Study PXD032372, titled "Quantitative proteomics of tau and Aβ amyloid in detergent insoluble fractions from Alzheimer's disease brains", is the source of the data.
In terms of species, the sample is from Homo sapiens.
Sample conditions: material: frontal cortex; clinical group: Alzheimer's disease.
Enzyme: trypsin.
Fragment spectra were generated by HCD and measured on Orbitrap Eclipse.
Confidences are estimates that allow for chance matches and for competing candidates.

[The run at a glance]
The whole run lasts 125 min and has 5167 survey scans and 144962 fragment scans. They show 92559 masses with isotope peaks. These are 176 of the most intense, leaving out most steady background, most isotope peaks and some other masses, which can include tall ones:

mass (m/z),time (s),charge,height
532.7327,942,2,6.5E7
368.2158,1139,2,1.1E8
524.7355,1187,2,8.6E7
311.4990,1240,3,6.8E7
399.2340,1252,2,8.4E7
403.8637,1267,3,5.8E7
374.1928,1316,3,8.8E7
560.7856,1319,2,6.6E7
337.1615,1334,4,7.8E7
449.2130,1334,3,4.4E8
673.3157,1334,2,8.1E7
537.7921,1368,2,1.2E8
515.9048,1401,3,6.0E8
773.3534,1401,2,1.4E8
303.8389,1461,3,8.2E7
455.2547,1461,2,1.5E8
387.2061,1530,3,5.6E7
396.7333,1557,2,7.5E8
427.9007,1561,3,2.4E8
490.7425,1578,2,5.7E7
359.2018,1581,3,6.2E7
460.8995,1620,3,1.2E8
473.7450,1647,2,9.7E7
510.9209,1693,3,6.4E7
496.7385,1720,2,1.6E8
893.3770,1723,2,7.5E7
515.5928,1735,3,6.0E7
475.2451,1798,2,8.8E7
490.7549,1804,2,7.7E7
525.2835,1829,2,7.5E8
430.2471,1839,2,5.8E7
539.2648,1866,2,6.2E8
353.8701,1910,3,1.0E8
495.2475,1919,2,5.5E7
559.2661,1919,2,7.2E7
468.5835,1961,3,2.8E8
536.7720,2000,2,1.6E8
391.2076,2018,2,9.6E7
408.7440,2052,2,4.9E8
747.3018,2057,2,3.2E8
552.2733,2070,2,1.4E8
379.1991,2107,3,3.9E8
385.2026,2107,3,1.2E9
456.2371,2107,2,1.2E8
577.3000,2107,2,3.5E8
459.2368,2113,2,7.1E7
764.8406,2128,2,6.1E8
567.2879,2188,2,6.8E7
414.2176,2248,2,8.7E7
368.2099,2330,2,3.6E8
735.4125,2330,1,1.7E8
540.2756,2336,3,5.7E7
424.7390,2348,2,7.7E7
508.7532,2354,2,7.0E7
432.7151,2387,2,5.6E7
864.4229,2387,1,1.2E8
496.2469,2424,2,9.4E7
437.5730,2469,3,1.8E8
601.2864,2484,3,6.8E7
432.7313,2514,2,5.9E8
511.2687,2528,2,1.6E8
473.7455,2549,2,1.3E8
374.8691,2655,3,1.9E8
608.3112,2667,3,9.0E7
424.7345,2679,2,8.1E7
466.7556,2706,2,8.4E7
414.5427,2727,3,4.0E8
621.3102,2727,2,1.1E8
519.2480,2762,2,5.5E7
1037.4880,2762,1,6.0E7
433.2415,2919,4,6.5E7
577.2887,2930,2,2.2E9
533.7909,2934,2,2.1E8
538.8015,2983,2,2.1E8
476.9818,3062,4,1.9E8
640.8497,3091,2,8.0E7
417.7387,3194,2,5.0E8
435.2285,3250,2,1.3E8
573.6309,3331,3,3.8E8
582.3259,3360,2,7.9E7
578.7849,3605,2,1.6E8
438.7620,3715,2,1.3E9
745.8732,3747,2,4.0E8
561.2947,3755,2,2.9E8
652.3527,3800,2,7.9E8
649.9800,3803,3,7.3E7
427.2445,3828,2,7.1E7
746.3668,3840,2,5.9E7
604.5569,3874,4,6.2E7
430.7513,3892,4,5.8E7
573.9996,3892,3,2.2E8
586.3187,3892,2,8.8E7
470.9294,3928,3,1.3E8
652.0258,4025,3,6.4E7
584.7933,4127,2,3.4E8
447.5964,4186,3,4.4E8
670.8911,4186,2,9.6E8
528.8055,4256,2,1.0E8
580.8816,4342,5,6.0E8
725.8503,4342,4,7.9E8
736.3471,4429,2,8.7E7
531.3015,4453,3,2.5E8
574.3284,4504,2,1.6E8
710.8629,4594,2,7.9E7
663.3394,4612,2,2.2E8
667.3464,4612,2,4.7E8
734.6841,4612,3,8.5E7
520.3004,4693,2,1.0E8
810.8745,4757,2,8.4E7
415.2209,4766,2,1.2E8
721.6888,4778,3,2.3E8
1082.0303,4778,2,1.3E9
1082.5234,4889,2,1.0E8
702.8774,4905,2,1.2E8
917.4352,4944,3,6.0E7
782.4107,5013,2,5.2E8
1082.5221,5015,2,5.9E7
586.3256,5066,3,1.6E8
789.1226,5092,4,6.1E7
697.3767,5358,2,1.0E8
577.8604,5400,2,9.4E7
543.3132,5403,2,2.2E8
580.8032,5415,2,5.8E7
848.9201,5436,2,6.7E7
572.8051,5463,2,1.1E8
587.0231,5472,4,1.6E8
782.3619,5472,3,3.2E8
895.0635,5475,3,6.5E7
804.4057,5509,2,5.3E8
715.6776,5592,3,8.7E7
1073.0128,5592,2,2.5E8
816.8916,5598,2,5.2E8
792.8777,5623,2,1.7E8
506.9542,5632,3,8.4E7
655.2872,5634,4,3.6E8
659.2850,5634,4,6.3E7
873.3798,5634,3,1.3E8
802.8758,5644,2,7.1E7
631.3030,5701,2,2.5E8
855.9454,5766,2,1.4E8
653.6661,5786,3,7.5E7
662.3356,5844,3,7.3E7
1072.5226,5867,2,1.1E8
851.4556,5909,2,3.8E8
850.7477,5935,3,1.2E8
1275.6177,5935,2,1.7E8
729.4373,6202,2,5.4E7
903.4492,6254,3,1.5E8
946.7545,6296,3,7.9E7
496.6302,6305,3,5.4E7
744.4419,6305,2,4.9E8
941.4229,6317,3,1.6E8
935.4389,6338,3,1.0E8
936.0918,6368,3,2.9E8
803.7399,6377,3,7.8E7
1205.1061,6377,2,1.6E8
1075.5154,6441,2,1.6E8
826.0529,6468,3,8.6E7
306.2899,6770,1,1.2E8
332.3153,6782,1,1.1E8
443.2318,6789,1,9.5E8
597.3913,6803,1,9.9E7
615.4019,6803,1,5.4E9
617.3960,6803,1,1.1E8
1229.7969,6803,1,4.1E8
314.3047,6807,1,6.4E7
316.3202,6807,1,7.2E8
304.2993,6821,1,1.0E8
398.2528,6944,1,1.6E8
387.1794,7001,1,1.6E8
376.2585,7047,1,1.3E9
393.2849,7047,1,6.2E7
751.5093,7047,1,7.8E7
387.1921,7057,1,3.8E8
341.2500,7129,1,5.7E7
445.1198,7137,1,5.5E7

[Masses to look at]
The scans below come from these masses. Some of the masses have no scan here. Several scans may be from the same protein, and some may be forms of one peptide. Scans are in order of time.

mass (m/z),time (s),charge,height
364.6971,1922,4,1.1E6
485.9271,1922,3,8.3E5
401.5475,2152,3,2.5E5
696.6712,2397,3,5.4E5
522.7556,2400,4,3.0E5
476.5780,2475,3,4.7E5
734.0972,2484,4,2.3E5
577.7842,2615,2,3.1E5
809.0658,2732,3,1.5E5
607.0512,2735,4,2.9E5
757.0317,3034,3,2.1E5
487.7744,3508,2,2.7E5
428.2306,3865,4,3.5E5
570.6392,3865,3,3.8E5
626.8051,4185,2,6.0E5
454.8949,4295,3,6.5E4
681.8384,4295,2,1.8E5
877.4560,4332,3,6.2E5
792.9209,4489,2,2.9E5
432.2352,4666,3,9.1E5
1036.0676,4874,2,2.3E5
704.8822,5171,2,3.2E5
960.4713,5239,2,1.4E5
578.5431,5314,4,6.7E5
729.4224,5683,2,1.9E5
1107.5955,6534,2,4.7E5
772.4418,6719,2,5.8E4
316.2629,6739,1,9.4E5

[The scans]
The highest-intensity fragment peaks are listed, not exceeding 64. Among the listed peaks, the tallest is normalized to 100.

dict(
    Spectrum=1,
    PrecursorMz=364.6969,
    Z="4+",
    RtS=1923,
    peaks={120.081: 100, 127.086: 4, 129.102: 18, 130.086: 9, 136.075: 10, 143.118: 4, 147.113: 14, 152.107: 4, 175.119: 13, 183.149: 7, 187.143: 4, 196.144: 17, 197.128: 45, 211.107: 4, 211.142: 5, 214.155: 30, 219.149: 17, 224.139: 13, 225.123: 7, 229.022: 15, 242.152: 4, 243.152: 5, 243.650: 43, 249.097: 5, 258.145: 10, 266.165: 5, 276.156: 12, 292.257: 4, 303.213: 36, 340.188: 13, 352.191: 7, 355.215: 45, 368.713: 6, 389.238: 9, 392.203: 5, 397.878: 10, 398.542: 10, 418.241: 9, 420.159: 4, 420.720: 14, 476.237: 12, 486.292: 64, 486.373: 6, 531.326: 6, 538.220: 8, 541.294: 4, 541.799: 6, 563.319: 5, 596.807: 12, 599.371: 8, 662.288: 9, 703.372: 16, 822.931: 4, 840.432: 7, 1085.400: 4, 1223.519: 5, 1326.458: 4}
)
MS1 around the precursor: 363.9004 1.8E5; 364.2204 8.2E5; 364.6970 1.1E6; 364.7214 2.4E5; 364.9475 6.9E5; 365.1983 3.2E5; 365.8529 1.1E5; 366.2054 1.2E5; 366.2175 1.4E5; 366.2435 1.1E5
Putative peptide: FVQLQHGDIDKR 99%
From: Cytoplasmic polyadenylation element-binding protein 2 (CPEB2, Q7Z5Q1)
Peak labels: 120.081: imm(F) | 175.119: y1 | 219.149: a2 | 266.165: y4²⁺ | 303.213: y2 | 352.191: y6²⁺ | 418.241: y3 | 420.720: y7²⁺ | 476.237: y8-NH3²⁺ | 531.326: y4 | 541.294: y9²⁺ | 596.807: y10-NH3²⁺ | 703.372: y6 | 840.432: y7

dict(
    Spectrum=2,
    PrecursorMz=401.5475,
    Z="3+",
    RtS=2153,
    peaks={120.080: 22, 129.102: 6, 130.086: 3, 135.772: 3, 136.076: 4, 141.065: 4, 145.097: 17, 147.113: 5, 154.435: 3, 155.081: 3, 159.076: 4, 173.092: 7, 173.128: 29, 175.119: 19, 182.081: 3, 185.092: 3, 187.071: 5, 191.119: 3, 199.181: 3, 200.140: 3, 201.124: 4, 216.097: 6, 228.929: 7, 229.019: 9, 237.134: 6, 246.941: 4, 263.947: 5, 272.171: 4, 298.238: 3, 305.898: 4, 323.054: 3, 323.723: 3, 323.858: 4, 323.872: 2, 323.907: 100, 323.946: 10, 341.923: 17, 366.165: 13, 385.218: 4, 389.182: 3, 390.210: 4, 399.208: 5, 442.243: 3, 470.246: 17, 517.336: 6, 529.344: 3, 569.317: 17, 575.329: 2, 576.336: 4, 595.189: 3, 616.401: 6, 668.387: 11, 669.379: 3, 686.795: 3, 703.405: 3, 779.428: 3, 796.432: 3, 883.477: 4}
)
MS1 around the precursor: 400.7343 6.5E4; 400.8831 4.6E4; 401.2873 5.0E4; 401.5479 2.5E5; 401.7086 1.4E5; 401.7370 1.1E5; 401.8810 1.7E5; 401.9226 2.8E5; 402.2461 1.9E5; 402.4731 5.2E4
Putative peptide: TAFSQVVASHR 99%
From: Melanoma-associated antigen D4 (MAGED4, Q96JG8)
Peak labels: 120.080: imm(F) | 145.097: a2 | 155.081: b2-H2O | 173.092: b2 | 175.119: y1 | 389.182: b4-H2O | 390.210: y7-NH3²⁺ | 399.208: y3 | 442.243: y8²⁺ | 470.246: y4 | 569.317: y5 | 668.387: y6 | 779.428: y7-NH3 | 796.432: y7 | 883.477: y8

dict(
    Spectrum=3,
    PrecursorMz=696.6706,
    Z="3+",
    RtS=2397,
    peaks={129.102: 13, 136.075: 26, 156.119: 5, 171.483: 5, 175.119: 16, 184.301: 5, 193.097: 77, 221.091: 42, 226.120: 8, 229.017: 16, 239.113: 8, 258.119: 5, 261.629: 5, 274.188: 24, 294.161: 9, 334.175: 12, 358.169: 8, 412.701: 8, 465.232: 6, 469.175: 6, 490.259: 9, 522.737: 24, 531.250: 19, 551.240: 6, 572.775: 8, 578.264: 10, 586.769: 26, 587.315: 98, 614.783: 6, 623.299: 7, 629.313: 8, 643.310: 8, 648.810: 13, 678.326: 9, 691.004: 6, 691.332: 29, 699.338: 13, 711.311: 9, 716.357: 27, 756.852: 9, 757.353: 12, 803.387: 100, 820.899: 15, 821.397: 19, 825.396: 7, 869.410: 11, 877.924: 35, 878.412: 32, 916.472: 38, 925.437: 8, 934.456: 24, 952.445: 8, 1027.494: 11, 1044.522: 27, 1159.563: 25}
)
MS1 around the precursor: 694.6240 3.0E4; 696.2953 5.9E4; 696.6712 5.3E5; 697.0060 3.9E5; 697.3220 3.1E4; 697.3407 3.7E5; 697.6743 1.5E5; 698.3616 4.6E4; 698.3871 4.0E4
Putative peptide: GYLNKDTHDQLSEPSEVR 99%
From: Plectin (PLEC, Q15149)
Peak labels: 136.075: imm(Y) | 175.119: y1 | 193.097: a2 | 221.091: b2 | 239.113: internal TH | 274.188: y2 | 294.161: y5²⁺ | 334.175: b3 | 358.169: internal NKD | 465.232: b8²⁺ | 490.259: y4 | 522.737: b9²⁺ | 578.264: b10-NH3²⁺ | 586.769: b10²⁺ | 587.315: y5 | 643.310: b11²⁺ | 648.810: y11²⁺ | 678.326: b12-NH3²⁺ | 691.004: precursor-NH3³⁺ | 691.332: b6 | 699.338: y12²⁺ | 716.357: y6 | 756.852: y13²⁺ | 757.353: y13²⁺ 13C | 803.387: y7 | 820.899: y14²⁺ | 821.397: y14²⁺ 13C | 869.410: y15-NH3²⁺ | 877.924: y15²⁺ | 916.472: y8 | 925.437: y16-H2O²⁺ | 934.456: y16²⁺ | 1027.494: y9-NH3 | 1044.522: y9 | 1159.563: y10

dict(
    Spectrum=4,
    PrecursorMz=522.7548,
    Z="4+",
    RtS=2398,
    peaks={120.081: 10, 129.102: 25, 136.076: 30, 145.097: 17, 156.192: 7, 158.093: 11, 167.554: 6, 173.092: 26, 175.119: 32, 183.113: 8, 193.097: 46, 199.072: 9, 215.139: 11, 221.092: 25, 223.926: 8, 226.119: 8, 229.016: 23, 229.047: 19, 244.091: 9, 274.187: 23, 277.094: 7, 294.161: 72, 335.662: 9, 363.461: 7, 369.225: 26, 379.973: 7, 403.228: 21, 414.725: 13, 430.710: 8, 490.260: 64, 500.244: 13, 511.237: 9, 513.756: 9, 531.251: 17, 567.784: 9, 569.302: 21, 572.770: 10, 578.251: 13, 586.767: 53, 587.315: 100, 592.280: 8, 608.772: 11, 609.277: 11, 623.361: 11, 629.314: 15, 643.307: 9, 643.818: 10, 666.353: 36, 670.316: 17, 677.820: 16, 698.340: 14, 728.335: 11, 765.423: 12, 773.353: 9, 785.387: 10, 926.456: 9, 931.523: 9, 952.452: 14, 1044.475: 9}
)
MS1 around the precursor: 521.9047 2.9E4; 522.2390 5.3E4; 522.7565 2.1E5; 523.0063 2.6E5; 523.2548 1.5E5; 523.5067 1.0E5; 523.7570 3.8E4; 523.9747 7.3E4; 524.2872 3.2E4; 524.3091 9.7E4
The same neutral mass as scan 3, in a different charge state and at about the same time. Shared peaks include that scan's b2, b10²⁺, b11²⁺, y1, y2, y4, y5 and y5²⁺.
Putative peptide: GYLNKDTHDQLSEPSEVR 99%
From: Plectin (PLEC, Q15149)
Peak labels: 136.076: imm(Y) | 158.093: y1-NH3 | 175.119: y1 | 193.097: a2 | 221.092: b2 | 244.091: internal DQ | 274.187: y2 | 294.161: y5²⁺ | 403.228: y3 | 490.260: y4 | 513.756: y9-H2O²⁺ | 569.302: y5-H2O | 578.251: b10-NH3²⁺ | 586.767: b10²⁺ | 587.315: y5 | 643.307: b11²⁺ | 677.820: b12-H2O²⁺ | 698.340: y6-H2O | 785.387: y7-H2O | 1044.475: b9

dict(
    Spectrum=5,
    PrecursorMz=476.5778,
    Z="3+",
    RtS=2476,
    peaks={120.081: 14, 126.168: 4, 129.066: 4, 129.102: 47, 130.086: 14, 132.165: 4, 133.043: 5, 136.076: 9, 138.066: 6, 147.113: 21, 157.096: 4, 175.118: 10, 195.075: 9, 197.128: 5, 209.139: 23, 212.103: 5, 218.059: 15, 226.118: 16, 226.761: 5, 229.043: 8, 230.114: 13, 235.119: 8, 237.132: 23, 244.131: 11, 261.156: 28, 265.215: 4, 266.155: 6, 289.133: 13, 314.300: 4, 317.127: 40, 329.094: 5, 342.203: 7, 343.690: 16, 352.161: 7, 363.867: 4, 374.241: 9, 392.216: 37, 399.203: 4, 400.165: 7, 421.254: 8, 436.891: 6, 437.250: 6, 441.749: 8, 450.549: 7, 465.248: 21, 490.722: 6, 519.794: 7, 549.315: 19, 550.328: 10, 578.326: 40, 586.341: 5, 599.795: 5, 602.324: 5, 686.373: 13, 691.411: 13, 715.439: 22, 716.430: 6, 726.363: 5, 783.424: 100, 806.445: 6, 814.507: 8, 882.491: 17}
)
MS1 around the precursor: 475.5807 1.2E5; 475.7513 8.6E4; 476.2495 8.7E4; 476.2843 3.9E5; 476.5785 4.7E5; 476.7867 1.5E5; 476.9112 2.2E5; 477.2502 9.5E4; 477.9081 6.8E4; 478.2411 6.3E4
Putative peptide: TQC(cam)GVVPHQVFR 99%
From: SH2 domain-containing protein 5 (SH2D5, Q6ZV89)
Peak labels: 120.081: imm(F) | 133.043: imm(C(cam)) | 175.118: y1 | 212.103: b2-H2O | 230.114: b2 | 317.127: internal C(cam)GV | 343.690: y5²⁺ | 392.216: y6²⁺ | 421.254: y3 | 441.749: y7²⁺ | 519.794: y9²⁺ | 549.315: y4 | 686.373: y5 | 783.424: y6 | 882.491: y7
Looks chimeric with: HVDLLINK (2+), giving 147.113: y1 | 237.132: b2 | 261.156: y2 | 352.161: b3 | 374.241: y3 | 465.248: b4 | 578.326: b5 | 691.411: b6 | 814.507: y7

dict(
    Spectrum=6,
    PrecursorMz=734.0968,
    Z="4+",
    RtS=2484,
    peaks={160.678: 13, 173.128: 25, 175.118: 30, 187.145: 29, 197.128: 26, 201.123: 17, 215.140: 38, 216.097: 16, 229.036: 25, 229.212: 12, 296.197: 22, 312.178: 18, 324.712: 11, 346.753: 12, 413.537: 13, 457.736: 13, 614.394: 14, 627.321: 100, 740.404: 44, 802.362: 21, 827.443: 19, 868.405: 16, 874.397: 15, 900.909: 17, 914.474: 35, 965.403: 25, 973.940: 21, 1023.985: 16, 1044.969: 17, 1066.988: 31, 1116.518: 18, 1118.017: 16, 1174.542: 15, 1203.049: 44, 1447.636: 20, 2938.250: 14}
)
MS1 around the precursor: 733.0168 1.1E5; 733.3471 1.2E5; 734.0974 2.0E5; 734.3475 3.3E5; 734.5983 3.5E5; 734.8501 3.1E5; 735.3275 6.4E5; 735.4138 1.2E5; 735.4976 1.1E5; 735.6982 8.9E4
Putative peptide: LTVSQGNTSVQQDKSDESDSSLSEVHR 99%
From: Kinesin-like protein KIF21A (KIF21A, Q7Z4S6)
Peak labels: 173.128: internal TV-CO | 175.118: y1 | 187.145: a2 | 197.128: b2-H2O | 201.123: internal TV | 215.140: b2 | 216.097: internal SQ | 296.197: b3-H2O | 312.178: y2 | 457.736: y8²⁺ | 627.321: y5 | 740.404: y6 | 802.362: y22³⁺ | 827.443: y7 | 900.909: b17-NH3²⁺ | 914.474: y8 | 973.940: y17²⁺ | 1044.969: b20-H2O²⁺ | 1066.988: y19²⁺ | 1116.518: y10 | 1174.542: y21²⁺ | 1203.049: y22²⁺ | 1447.636: y13

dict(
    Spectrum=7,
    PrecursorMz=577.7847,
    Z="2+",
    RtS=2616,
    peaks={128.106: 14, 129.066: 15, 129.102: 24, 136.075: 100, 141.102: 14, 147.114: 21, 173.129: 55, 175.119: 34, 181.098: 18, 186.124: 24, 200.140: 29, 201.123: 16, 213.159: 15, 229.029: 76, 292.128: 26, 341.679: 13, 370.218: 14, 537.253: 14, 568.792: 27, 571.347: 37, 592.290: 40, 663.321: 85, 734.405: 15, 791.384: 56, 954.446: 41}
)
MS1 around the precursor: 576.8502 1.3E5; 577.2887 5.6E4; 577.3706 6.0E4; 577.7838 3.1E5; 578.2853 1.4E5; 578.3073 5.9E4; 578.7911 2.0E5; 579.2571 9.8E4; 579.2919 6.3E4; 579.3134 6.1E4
Putative peptide: SLYQAGC(cam)SLR 99%
From: Ribosomal oxygenase 1 (RIOX1, Q9H6W3)
Peak labels: 129.066: internal AG | 136.075: imm(Y) | 173.129: a2 | 175.119: y1 | 201.123: b2 | 292.128: internal YQ | 592.290: y5 | 663.321: y6 | 791.384: y7 | 954.446: y8

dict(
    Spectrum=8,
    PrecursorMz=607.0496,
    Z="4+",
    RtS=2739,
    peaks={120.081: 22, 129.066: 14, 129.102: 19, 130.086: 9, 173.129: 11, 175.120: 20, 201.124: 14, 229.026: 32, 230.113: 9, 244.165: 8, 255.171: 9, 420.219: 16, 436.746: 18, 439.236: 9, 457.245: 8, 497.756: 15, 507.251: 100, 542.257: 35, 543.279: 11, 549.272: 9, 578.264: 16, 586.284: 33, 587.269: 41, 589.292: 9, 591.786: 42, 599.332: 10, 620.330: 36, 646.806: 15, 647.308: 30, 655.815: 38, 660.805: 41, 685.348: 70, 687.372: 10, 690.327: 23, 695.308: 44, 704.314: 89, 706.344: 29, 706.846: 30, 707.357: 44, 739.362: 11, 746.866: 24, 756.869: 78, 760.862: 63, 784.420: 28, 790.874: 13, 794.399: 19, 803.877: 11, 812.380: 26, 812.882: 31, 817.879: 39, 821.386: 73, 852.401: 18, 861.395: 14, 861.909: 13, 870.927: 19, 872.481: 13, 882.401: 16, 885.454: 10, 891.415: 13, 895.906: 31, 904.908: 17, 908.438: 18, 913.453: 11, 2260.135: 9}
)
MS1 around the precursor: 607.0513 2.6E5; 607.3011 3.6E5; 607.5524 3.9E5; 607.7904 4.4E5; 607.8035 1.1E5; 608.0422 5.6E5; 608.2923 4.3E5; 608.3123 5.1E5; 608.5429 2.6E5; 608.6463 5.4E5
Putative peptide: GAEKAEVVETTQVYTEEETRR 99%
From: Plectin (PLEC, Q15149)
Peak labels: 129.066: b2 | 175.120: y1 | 230.113: a3 | 439.236: b5-H2O | 457.245: b5 | 542.257: y8²⁺ | 549.272: b11-H2O²⁺ | 586.284: b6 | 591.786: y9²⁺ | 646.806: y10-H2O²⁺ | 647.308: y10-NH3²⁺ | 655.815: y10²⁺ | 685.348: b7 | 706.344: y11²⁺ | 706.846: y11²⁺ 13C | 756.869: y12²⁺ | 784.420: b8 | 812.380: y13-H2O²⁺ | 812.882: y13-NH3²⁺ | 821.386: y13²⁺ | 861.909: y14-H2O²⁺ | 870.927: y14²⁺ | 913.453: b9
Looks chimeric with: RGVSGDRDENSFSLNSSISSSAR (4+), giving 420.219: y4 | 507.251: y5 | 794.399: y8 | 908.438: y9

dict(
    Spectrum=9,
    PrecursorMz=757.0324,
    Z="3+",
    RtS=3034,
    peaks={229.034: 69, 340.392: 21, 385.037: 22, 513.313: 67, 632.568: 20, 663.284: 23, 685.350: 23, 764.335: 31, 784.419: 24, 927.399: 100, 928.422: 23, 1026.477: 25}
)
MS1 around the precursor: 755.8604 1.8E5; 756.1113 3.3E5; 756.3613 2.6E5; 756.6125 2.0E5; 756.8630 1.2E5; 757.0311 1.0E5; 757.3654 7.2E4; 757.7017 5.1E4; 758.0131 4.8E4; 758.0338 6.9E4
Putative peptide: GAEKAEVVETTQVYTEEETR 90%
From: Plectin (PLEC, Q15149)
Peak labels: 663.284: y5 | 685.350: b7 | 764.335: y6 | 784.419: b8 | 927.399: y7 | 1026.477: y8

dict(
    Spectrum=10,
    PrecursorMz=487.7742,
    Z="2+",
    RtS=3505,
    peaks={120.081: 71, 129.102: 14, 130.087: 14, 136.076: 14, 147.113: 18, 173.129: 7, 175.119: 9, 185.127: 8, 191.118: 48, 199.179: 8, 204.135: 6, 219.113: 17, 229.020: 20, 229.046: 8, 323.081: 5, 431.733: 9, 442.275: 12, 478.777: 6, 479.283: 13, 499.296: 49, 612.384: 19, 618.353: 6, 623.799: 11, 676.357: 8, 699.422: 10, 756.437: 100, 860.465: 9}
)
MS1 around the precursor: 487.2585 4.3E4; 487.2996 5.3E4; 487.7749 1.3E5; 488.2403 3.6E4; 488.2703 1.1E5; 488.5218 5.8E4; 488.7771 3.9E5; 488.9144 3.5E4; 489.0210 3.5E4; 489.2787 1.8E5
Putative peptide: AFGSLGPGLR 99%
From: Melanoma-associated antigen D4 (MAGED4, Q96JG8)
Peak labels: 120.081: imm(F) | 175.119: y1 | 191.118: a2 | 219.113: b2 | 442.275: y4 | 499.296: y5 | 612.384: y6 | 699.422: y7 | 756.437: y8

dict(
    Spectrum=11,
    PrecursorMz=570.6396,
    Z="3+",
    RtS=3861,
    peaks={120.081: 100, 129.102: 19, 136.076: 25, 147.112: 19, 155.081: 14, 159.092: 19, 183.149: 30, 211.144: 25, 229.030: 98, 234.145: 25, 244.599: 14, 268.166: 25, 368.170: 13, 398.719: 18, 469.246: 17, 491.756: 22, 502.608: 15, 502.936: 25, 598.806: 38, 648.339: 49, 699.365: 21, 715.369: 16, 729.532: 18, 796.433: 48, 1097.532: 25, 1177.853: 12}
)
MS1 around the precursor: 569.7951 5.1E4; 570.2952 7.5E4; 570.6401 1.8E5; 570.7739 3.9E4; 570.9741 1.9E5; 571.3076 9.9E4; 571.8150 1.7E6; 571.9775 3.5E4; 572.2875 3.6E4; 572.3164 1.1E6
Putative peptide: FGPLVVDWPHKAESK 99%
From: Cytoplasmic polyadenylation element-binding protein 2 (CPEB2, Q7Z5Q1) (or a close relative)
Peak labels: 120.081: imm(F) | 129.102: y1-H2O | 147.112: y1 | 155.081: internal GP | 159.092: imm(W) | 183.149: internal PL-CO | 211.144: internal PL | 234.145: y2 | 268.166: internal GPL | 398.719: y7²⁺ | 491.756: y8²⁺ | 502.608: y13³⁺ | 598.806: y10²⁺ | 648.339: y11²⁺ | 796.433: y7 | 1097.532: y9

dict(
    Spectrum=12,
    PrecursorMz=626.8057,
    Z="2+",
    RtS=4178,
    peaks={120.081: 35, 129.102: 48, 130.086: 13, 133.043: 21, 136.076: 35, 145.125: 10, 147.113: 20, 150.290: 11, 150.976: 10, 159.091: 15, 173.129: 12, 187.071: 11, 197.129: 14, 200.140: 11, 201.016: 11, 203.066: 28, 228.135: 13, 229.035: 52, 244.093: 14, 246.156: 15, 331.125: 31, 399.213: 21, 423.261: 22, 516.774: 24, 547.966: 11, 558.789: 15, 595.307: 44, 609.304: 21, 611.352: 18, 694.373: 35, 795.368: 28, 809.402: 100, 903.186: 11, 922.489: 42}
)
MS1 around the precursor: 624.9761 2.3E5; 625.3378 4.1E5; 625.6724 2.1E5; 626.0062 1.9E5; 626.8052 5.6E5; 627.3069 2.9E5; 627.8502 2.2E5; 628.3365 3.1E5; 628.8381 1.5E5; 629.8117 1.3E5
Putative peptide: SDQLDVGDYIK 99%
From: Glutamate receptor-interacting protein 1 (GRIP1, Q9Y3R0)
Peak labels: 129.102: y1-H2O | 130.086: y1-NH3 | 136.076: imm(Y) | 147.113: y1 | 203.066: b2 | 244.093: internal DQ | 331.125: b3 | 423.261: y3 | 516.774: y9-H2O²⁺ | 595.307: y5 | 694.373: y6 | 809.402: y7 | 922.489: y8

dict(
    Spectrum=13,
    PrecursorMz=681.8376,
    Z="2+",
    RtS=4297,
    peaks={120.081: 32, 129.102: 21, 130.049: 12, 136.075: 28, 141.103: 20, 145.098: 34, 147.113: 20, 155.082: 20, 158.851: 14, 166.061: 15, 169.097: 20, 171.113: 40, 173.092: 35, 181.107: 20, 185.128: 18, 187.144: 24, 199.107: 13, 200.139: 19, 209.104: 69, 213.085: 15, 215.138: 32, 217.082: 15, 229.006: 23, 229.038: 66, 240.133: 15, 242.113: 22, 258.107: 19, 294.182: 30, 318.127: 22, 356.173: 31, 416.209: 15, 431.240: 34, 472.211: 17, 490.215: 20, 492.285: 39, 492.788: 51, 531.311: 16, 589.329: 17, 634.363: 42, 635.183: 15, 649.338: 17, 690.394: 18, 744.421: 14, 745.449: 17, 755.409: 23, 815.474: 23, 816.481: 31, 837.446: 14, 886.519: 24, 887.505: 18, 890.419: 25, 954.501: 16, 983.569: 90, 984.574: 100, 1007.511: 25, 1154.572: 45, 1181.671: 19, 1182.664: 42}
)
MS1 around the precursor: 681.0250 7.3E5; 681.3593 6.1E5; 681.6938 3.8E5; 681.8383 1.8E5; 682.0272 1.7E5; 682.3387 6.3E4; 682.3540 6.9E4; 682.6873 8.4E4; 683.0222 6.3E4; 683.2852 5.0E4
Putative peptide: AHFLEAVDDAFK 90%
From: Melanoma-associated antigen D4 (MAGED4, Q96JG8)
Peak labels: 120.081: imm(F) | 129.102: y1-H2O | 147.113: y1 | 181.107: a2 | 209.104: b2 | 294.182: y2 | 356.173: b3 | 1007.511: y9 | 1154.572: y10
Looks chimeric with: ATSETLAADPTPAATIVHFK (3+), giving 173.092: b2 | 431.240: y3 | 490.215: b5 | 815.474: y7 | 886.519: y8 | 983.569: y9 | 1181.671: y11

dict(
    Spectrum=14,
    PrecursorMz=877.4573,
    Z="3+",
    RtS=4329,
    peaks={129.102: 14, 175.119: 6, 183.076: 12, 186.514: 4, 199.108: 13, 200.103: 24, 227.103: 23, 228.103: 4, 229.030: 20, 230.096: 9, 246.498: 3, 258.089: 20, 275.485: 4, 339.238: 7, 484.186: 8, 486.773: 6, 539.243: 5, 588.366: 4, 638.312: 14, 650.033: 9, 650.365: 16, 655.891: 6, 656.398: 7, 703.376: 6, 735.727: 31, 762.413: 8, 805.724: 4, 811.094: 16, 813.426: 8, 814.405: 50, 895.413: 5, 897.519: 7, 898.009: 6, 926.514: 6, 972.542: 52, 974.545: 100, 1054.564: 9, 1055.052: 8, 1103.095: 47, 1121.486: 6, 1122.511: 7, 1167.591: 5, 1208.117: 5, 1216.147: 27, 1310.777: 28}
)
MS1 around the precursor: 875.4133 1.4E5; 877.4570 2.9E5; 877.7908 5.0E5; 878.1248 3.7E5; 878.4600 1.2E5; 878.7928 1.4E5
Putative peptide: AQPEPC(cam)PGPTGEVPLKPLSSSGGLVR 90%
From: SH2 domain-containing protein 5 (SH2D5, Q6ZV89)
Peak labels: 175.119: y1 | 183.076: b2-NH3 | 199.108: internal PT | 200.103: b2 | 227.103: internal PE | 230.096: internal PC(cam)-CO | 258.089: internal PC(cam) | 339.238: internal PLK | 484.186: internal PEPC(cam) | 486.773: y10²⁺ | 539.243: internal PGPTGE | 655.891: y13²⁺ | 656.398: y13²⁺ 13C | 762.413: y8 | 811.094: y24³⁺ | 897.519: y18²⁺ | 972.542: y10 | 974.545: y20²⁺ | 1054.564: y21²⁺ | 1103.095: y22²⁺ | 1167.591: y23²⁺ | 1216.147: y24²⁺ | 1310.777: y13

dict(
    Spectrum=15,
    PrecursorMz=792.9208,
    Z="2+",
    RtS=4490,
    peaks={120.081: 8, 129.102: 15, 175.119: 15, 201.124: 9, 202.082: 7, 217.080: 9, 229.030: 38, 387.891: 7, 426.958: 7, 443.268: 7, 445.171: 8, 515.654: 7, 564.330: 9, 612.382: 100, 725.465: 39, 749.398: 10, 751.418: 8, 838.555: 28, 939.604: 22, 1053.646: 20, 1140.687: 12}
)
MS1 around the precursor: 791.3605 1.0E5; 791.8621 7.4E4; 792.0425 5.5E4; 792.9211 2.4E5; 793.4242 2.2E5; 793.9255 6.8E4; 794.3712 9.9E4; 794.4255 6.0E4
Putative peptide: TDNNSNTLLPLQVR 99%
From: Cytoplasmic polyadenylation element-binding protein 2 (CPEB2, Q7Z5Q1)
Peak labels: 175.119: y1 | 202.082: internal NS | 217.080: b2 | 445.171: b4 | 612.382: y5 | 725.465: y6 | 838.555: y7 | 939.604: y8 | 1053.646: y9 | 1140.687: y10

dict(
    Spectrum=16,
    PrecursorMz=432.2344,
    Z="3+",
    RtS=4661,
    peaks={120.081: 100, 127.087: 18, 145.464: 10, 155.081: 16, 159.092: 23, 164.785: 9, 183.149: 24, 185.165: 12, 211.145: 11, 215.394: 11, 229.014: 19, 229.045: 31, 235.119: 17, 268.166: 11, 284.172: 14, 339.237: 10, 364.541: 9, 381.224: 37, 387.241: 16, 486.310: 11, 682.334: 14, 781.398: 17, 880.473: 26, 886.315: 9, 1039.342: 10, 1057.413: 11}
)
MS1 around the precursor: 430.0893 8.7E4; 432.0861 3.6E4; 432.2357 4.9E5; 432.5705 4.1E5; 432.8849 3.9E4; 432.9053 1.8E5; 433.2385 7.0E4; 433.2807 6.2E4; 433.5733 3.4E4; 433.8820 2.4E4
Putative peptide: FGPLVVDWPHK 99%
From: Cytoplasmic polyadenylation element-binding protein 2 (CPEB2, Q7Z5Q1) (or a close relative)
Peak labels: 120.081: imm(F) | 127.087: internal GP-CO | 155.081: internal GP | 159.092: imm(W) | 183.149: internal PL-CO | 211.145: internal PL | 235.119: internal PH | 268.166: internal GPL | 284.172: y2 | 381.224: y3 | 682.334: y5 | 781.398: y6 | 880.473: y7

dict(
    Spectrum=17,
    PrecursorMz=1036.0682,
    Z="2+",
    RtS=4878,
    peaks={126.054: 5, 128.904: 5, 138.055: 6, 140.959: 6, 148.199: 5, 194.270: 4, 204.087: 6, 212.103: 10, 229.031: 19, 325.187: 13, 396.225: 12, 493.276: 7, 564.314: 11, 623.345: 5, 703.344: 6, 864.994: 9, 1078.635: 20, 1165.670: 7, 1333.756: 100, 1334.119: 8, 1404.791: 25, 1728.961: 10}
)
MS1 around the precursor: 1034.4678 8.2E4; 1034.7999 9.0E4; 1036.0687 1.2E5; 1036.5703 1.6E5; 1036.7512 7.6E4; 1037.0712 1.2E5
Putative peptide: SSPAPNLAPASPGPAQLQLVR 90%
From: KN motif and ankyrin repeat domain-containing protein 3 (KANK3, Q6NY19)
Peak labels: 212.103: internal PN | 325.187: internal PNL | 396.225: internal APNL | 493.276: internal PAPNL | 564.314: internal PAPNLA | 864.994: y17²⁺ | 1078.635: y10 | 1165.670: y11 | 1333.756: y13 | 1404.791: y14 | 1728.961: y17

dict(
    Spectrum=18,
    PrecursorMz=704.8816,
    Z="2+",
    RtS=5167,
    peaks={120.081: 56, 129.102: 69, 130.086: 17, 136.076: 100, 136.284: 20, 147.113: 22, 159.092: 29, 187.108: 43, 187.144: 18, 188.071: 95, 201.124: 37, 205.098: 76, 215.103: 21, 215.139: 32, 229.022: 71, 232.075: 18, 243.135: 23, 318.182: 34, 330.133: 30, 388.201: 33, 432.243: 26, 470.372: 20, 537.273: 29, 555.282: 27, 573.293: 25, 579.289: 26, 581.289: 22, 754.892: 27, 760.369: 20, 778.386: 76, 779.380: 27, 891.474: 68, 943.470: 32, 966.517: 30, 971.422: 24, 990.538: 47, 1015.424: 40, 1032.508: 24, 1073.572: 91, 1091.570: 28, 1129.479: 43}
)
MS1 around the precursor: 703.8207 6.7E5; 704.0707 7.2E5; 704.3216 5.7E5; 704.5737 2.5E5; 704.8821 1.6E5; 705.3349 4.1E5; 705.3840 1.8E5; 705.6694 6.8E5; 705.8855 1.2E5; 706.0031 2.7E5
Putative peptide: LEAQHQALVTLW 99%
From: Plectin (PLEC, Q15149)
Peak labels: 159.092: imm(W) | 205.098: y1 | 215.139: a2 | 243.135: b2 | 318.182: y2 | 579.289: b5 | 760.369: b7-H2O | 778.386: b7 | 891.474: b8 | 990.538: b9 | 1073.572: b10-H2O

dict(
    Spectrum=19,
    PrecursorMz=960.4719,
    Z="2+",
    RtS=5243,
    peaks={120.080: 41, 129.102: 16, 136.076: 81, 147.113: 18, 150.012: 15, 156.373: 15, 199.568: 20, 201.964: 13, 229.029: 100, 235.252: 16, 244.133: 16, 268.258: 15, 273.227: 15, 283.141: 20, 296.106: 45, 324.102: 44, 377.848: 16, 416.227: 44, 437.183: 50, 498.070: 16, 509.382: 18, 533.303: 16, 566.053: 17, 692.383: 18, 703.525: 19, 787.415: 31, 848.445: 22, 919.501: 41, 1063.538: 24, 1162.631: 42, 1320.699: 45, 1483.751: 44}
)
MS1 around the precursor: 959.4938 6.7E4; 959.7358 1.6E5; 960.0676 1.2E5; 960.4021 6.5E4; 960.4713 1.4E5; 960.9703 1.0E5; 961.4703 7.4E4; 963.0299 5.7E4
Putative peptide: C(cam)YLYGTGSVAGVYLPGSR 90%
From: Plectin (PLEC, Q15149)
Peak labels: 136.076: imm(Y) | 296.106: a2 | 324.102: b2 | 416.227: y4 | 437.183: b3 | 692.383: y6 | 919.501: y9 | 1162.631: y12 | 1320.699: y14 | 1483.751: y15

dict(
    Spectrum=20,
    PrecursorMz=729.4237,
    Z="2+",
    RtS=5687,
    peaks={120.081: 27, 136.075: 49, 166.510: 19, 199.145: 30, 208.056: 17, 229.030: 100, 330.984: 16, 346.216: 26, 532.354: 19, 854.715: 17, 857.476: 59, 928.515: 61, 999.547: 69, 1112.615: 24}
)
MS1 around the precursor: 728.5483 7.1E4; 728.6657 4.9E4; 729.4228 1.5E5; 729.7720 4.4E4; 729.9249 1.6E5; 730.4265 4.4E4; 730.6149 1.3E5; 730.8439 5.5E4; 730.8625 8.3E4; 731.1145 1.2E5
Putative peptide: RGLQISTTAAQIAK 60%
From: Adenomatous polyposis coli protein (APC, P25054), if the peptide is right
Peak labels: 857.476: b8 | 928.515: b9 | 999.547: b10

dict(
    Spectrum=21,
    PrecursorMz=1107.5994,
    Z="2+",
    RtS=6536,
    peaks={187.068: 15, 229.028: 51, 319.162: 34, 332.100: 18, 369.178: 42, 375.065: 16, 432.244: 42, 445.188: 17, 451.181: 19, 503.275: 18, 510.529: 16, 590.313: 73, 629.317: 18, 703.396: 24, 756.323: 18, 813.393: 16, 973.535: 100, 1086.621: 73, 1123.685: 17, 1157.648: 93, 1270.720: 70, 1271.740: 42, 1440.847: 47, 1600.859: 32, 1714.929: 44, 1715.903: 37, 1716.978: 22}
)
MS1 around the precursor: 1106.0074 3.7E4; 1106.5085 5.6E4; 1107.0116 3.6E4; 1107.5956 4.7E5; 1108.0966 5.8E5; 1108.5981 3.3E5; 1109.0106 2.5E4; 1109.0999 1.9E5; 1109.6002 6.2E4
Putative peptide: EGISINC(cam)GLLALGNVISALGDK 90%
From: Kinesin-like protein KIF21A (KIF21A, Q7Z4S6)
Peak labels: 187.068: b2 | 319.162: y3 | 332.100: internal NC(cam)G | 369.178: b4-H2O | 432.244: y4 | 445.188: internal INC(cam)G | 503.275: y5 | 590.313: y6 | 703.396: y7 | 756.323: b7-H2O | 973.535: y10 | 1086.621: y11 | 1157.648: y12 | 1270.720: y13 | 1440.847: y15 | 1600.859: y16 | 1714.929: y17

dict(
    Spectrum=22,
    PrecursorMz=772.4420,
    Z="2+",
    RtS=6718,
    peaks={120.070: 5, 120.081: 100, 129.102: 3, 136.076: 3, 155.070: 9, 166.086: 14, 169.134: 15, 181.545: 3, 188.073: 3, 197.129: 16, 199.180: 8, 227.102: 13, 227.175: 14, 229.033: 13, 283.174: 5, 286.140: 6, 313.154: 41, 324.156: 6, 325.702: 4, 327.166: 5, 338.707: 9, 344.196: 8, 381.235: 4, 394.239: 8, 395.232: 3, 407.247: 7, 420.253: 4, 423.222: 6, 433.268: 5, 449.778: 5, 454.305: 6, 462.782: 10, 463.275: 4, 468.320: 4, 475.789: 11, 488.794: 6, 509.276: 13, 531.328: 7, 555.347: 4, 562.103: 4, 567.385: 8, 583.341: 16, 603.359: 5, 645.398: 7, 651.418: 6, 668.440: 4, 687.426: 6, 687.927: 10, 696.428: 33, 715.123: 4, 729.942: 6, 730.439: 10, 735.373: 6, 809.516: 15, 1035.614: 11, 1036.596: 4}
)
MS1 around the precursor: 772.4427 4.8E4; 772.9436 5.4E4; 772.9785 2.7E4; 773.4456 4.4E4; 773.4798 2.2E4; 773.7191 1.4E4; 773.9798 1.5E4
Putative peptide: LLLAGVEIPEPVFF 99%
From: Ribosome-releasing factor 2, mitochondrial (GFM2, Q969S9)
Peak labels: 120.081: imm(F) | 166.086: y1 | 169.134: internal PV-CO | 197.129: internal PV | 199.180: a2 | 227.102: internal PE | 227.175: b2 | 286.140: internal GVE | 313.154: y2 | 324.156: internal PEP | 344.196: internal PVF | 423.222: internal PEPV | 468.320: b5 | 509.276: y4 | 567.385: b6 | 696.428: b7 | 735.373: y6 | 809.516: b8 | 1035.614: b10

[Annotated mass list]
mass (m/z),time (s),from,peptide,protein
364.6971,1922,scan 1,FVQLQHGDIDKR,CPEB2
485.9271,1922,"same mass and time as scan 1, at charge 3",FVQLQHGDIDKR,CPEB2
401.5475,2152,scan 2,TAFSQVVASHR,MAGED4
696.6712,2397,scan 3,GYLNKDTHDQLSEPSEVR,PLEC
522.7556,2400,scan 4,GYLNKDTHDQLSEPSEVR,PLEC
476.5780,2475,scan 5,TQC(cam)GVVPHQVFR,SH2D5
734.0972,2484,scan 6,LTVSQGNTSVQQDKSDESDSSLSEVHR,KIF21A
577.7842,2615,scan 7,SLYQAGC(cam)SLR,RIOX1
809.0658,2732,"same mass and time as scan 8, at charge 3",GAEKAEVVETTQVYTEEETRR,PLEC
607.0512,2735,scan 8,GAEKAEVVETTQVYTEEETRR,PLEC
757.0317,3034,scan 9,GAEKAEVVETTQVYTEEETR,PLEC
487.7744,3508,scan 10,AFGSLGPGLR,MAGED4
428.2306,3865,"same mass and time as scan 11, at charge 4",FGPLVVDWPHKAESK,CPEB2 (or a close relative)
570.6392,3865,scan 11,FGPLVVDWPHKAESK,CPEB2 (or a close relative)
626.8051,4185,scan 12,SDQLDVGDYIK,GRIP1
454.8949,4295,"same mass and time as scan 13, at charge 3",AHFLEAVDDAFK,MAGED4
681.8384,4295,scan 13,AHFLEAVDDAFK,MAGED4
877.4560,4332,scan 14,AQPEPC(cam)PGPTGEVPLKPLSSSGGLVR,SH2D5
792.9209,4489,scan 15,TDNNSNTLLPLQVR,CPEB2
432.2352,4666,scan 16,FGPLVVDWPHK,CPEB2 (or a close relative)
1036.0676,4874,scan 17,SSPAPNLAPASPGPAQLQLVR,KANK3
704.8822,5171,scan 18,LEAQHQALVTLW,PLEC
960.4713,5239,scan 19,C(cam)YLYGTGSVAGVYLPGSR,PLEC
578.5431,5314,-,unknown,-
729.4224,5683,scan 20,RGLQISTTAAQIAK (uncertain),"APC, if the peptide is right"
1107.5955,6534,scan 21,EGISINC(cam)GLLALGNVISALGDK,KIF21A
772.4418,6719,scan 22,LLLAGVEIPEPVFF,GFM2
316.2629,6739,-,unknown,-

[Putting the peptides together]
- Scans 1, 11, 15 and 16: 4 peptides of Cytoplasmic polyadenylation element-binding protein 2 (CPEB2, Q7Z5Q1). These scans cover residues 200-213, 355-369 and 503-514 of its 589 residues. 2 of the peptides could also come from a close relative.
- Scans 2, 10 and 13: 3 peptides of Melanoma-associated antigen D4 (MAGED4, Q96JG8). These scans cover residues 58-67, 126-136 and 606-617 of its 741 residues.
- Scans 3, 4, 8, 9, 18 and 19: 5 peptides of Plectin (PLEC, Q15149). These scans cover residues 1009-1020, 3682-3702, 3821-3838 and 3964-3981 of its 4684 residues.
- Scans 5 and 14: 2 peptides of SH2 domain-containing protein 5 (SH2D5, Q6ZV89). These scans cover residues 155-180 and 336-347 of its 423 residues.
- Scans 6 and 21: 2 peptides of Kinesin-like protein KIF21A (KIF21A, Q7Z4S6). These scans cover residues 293-314 and 1290-1316 of its 1674 residues.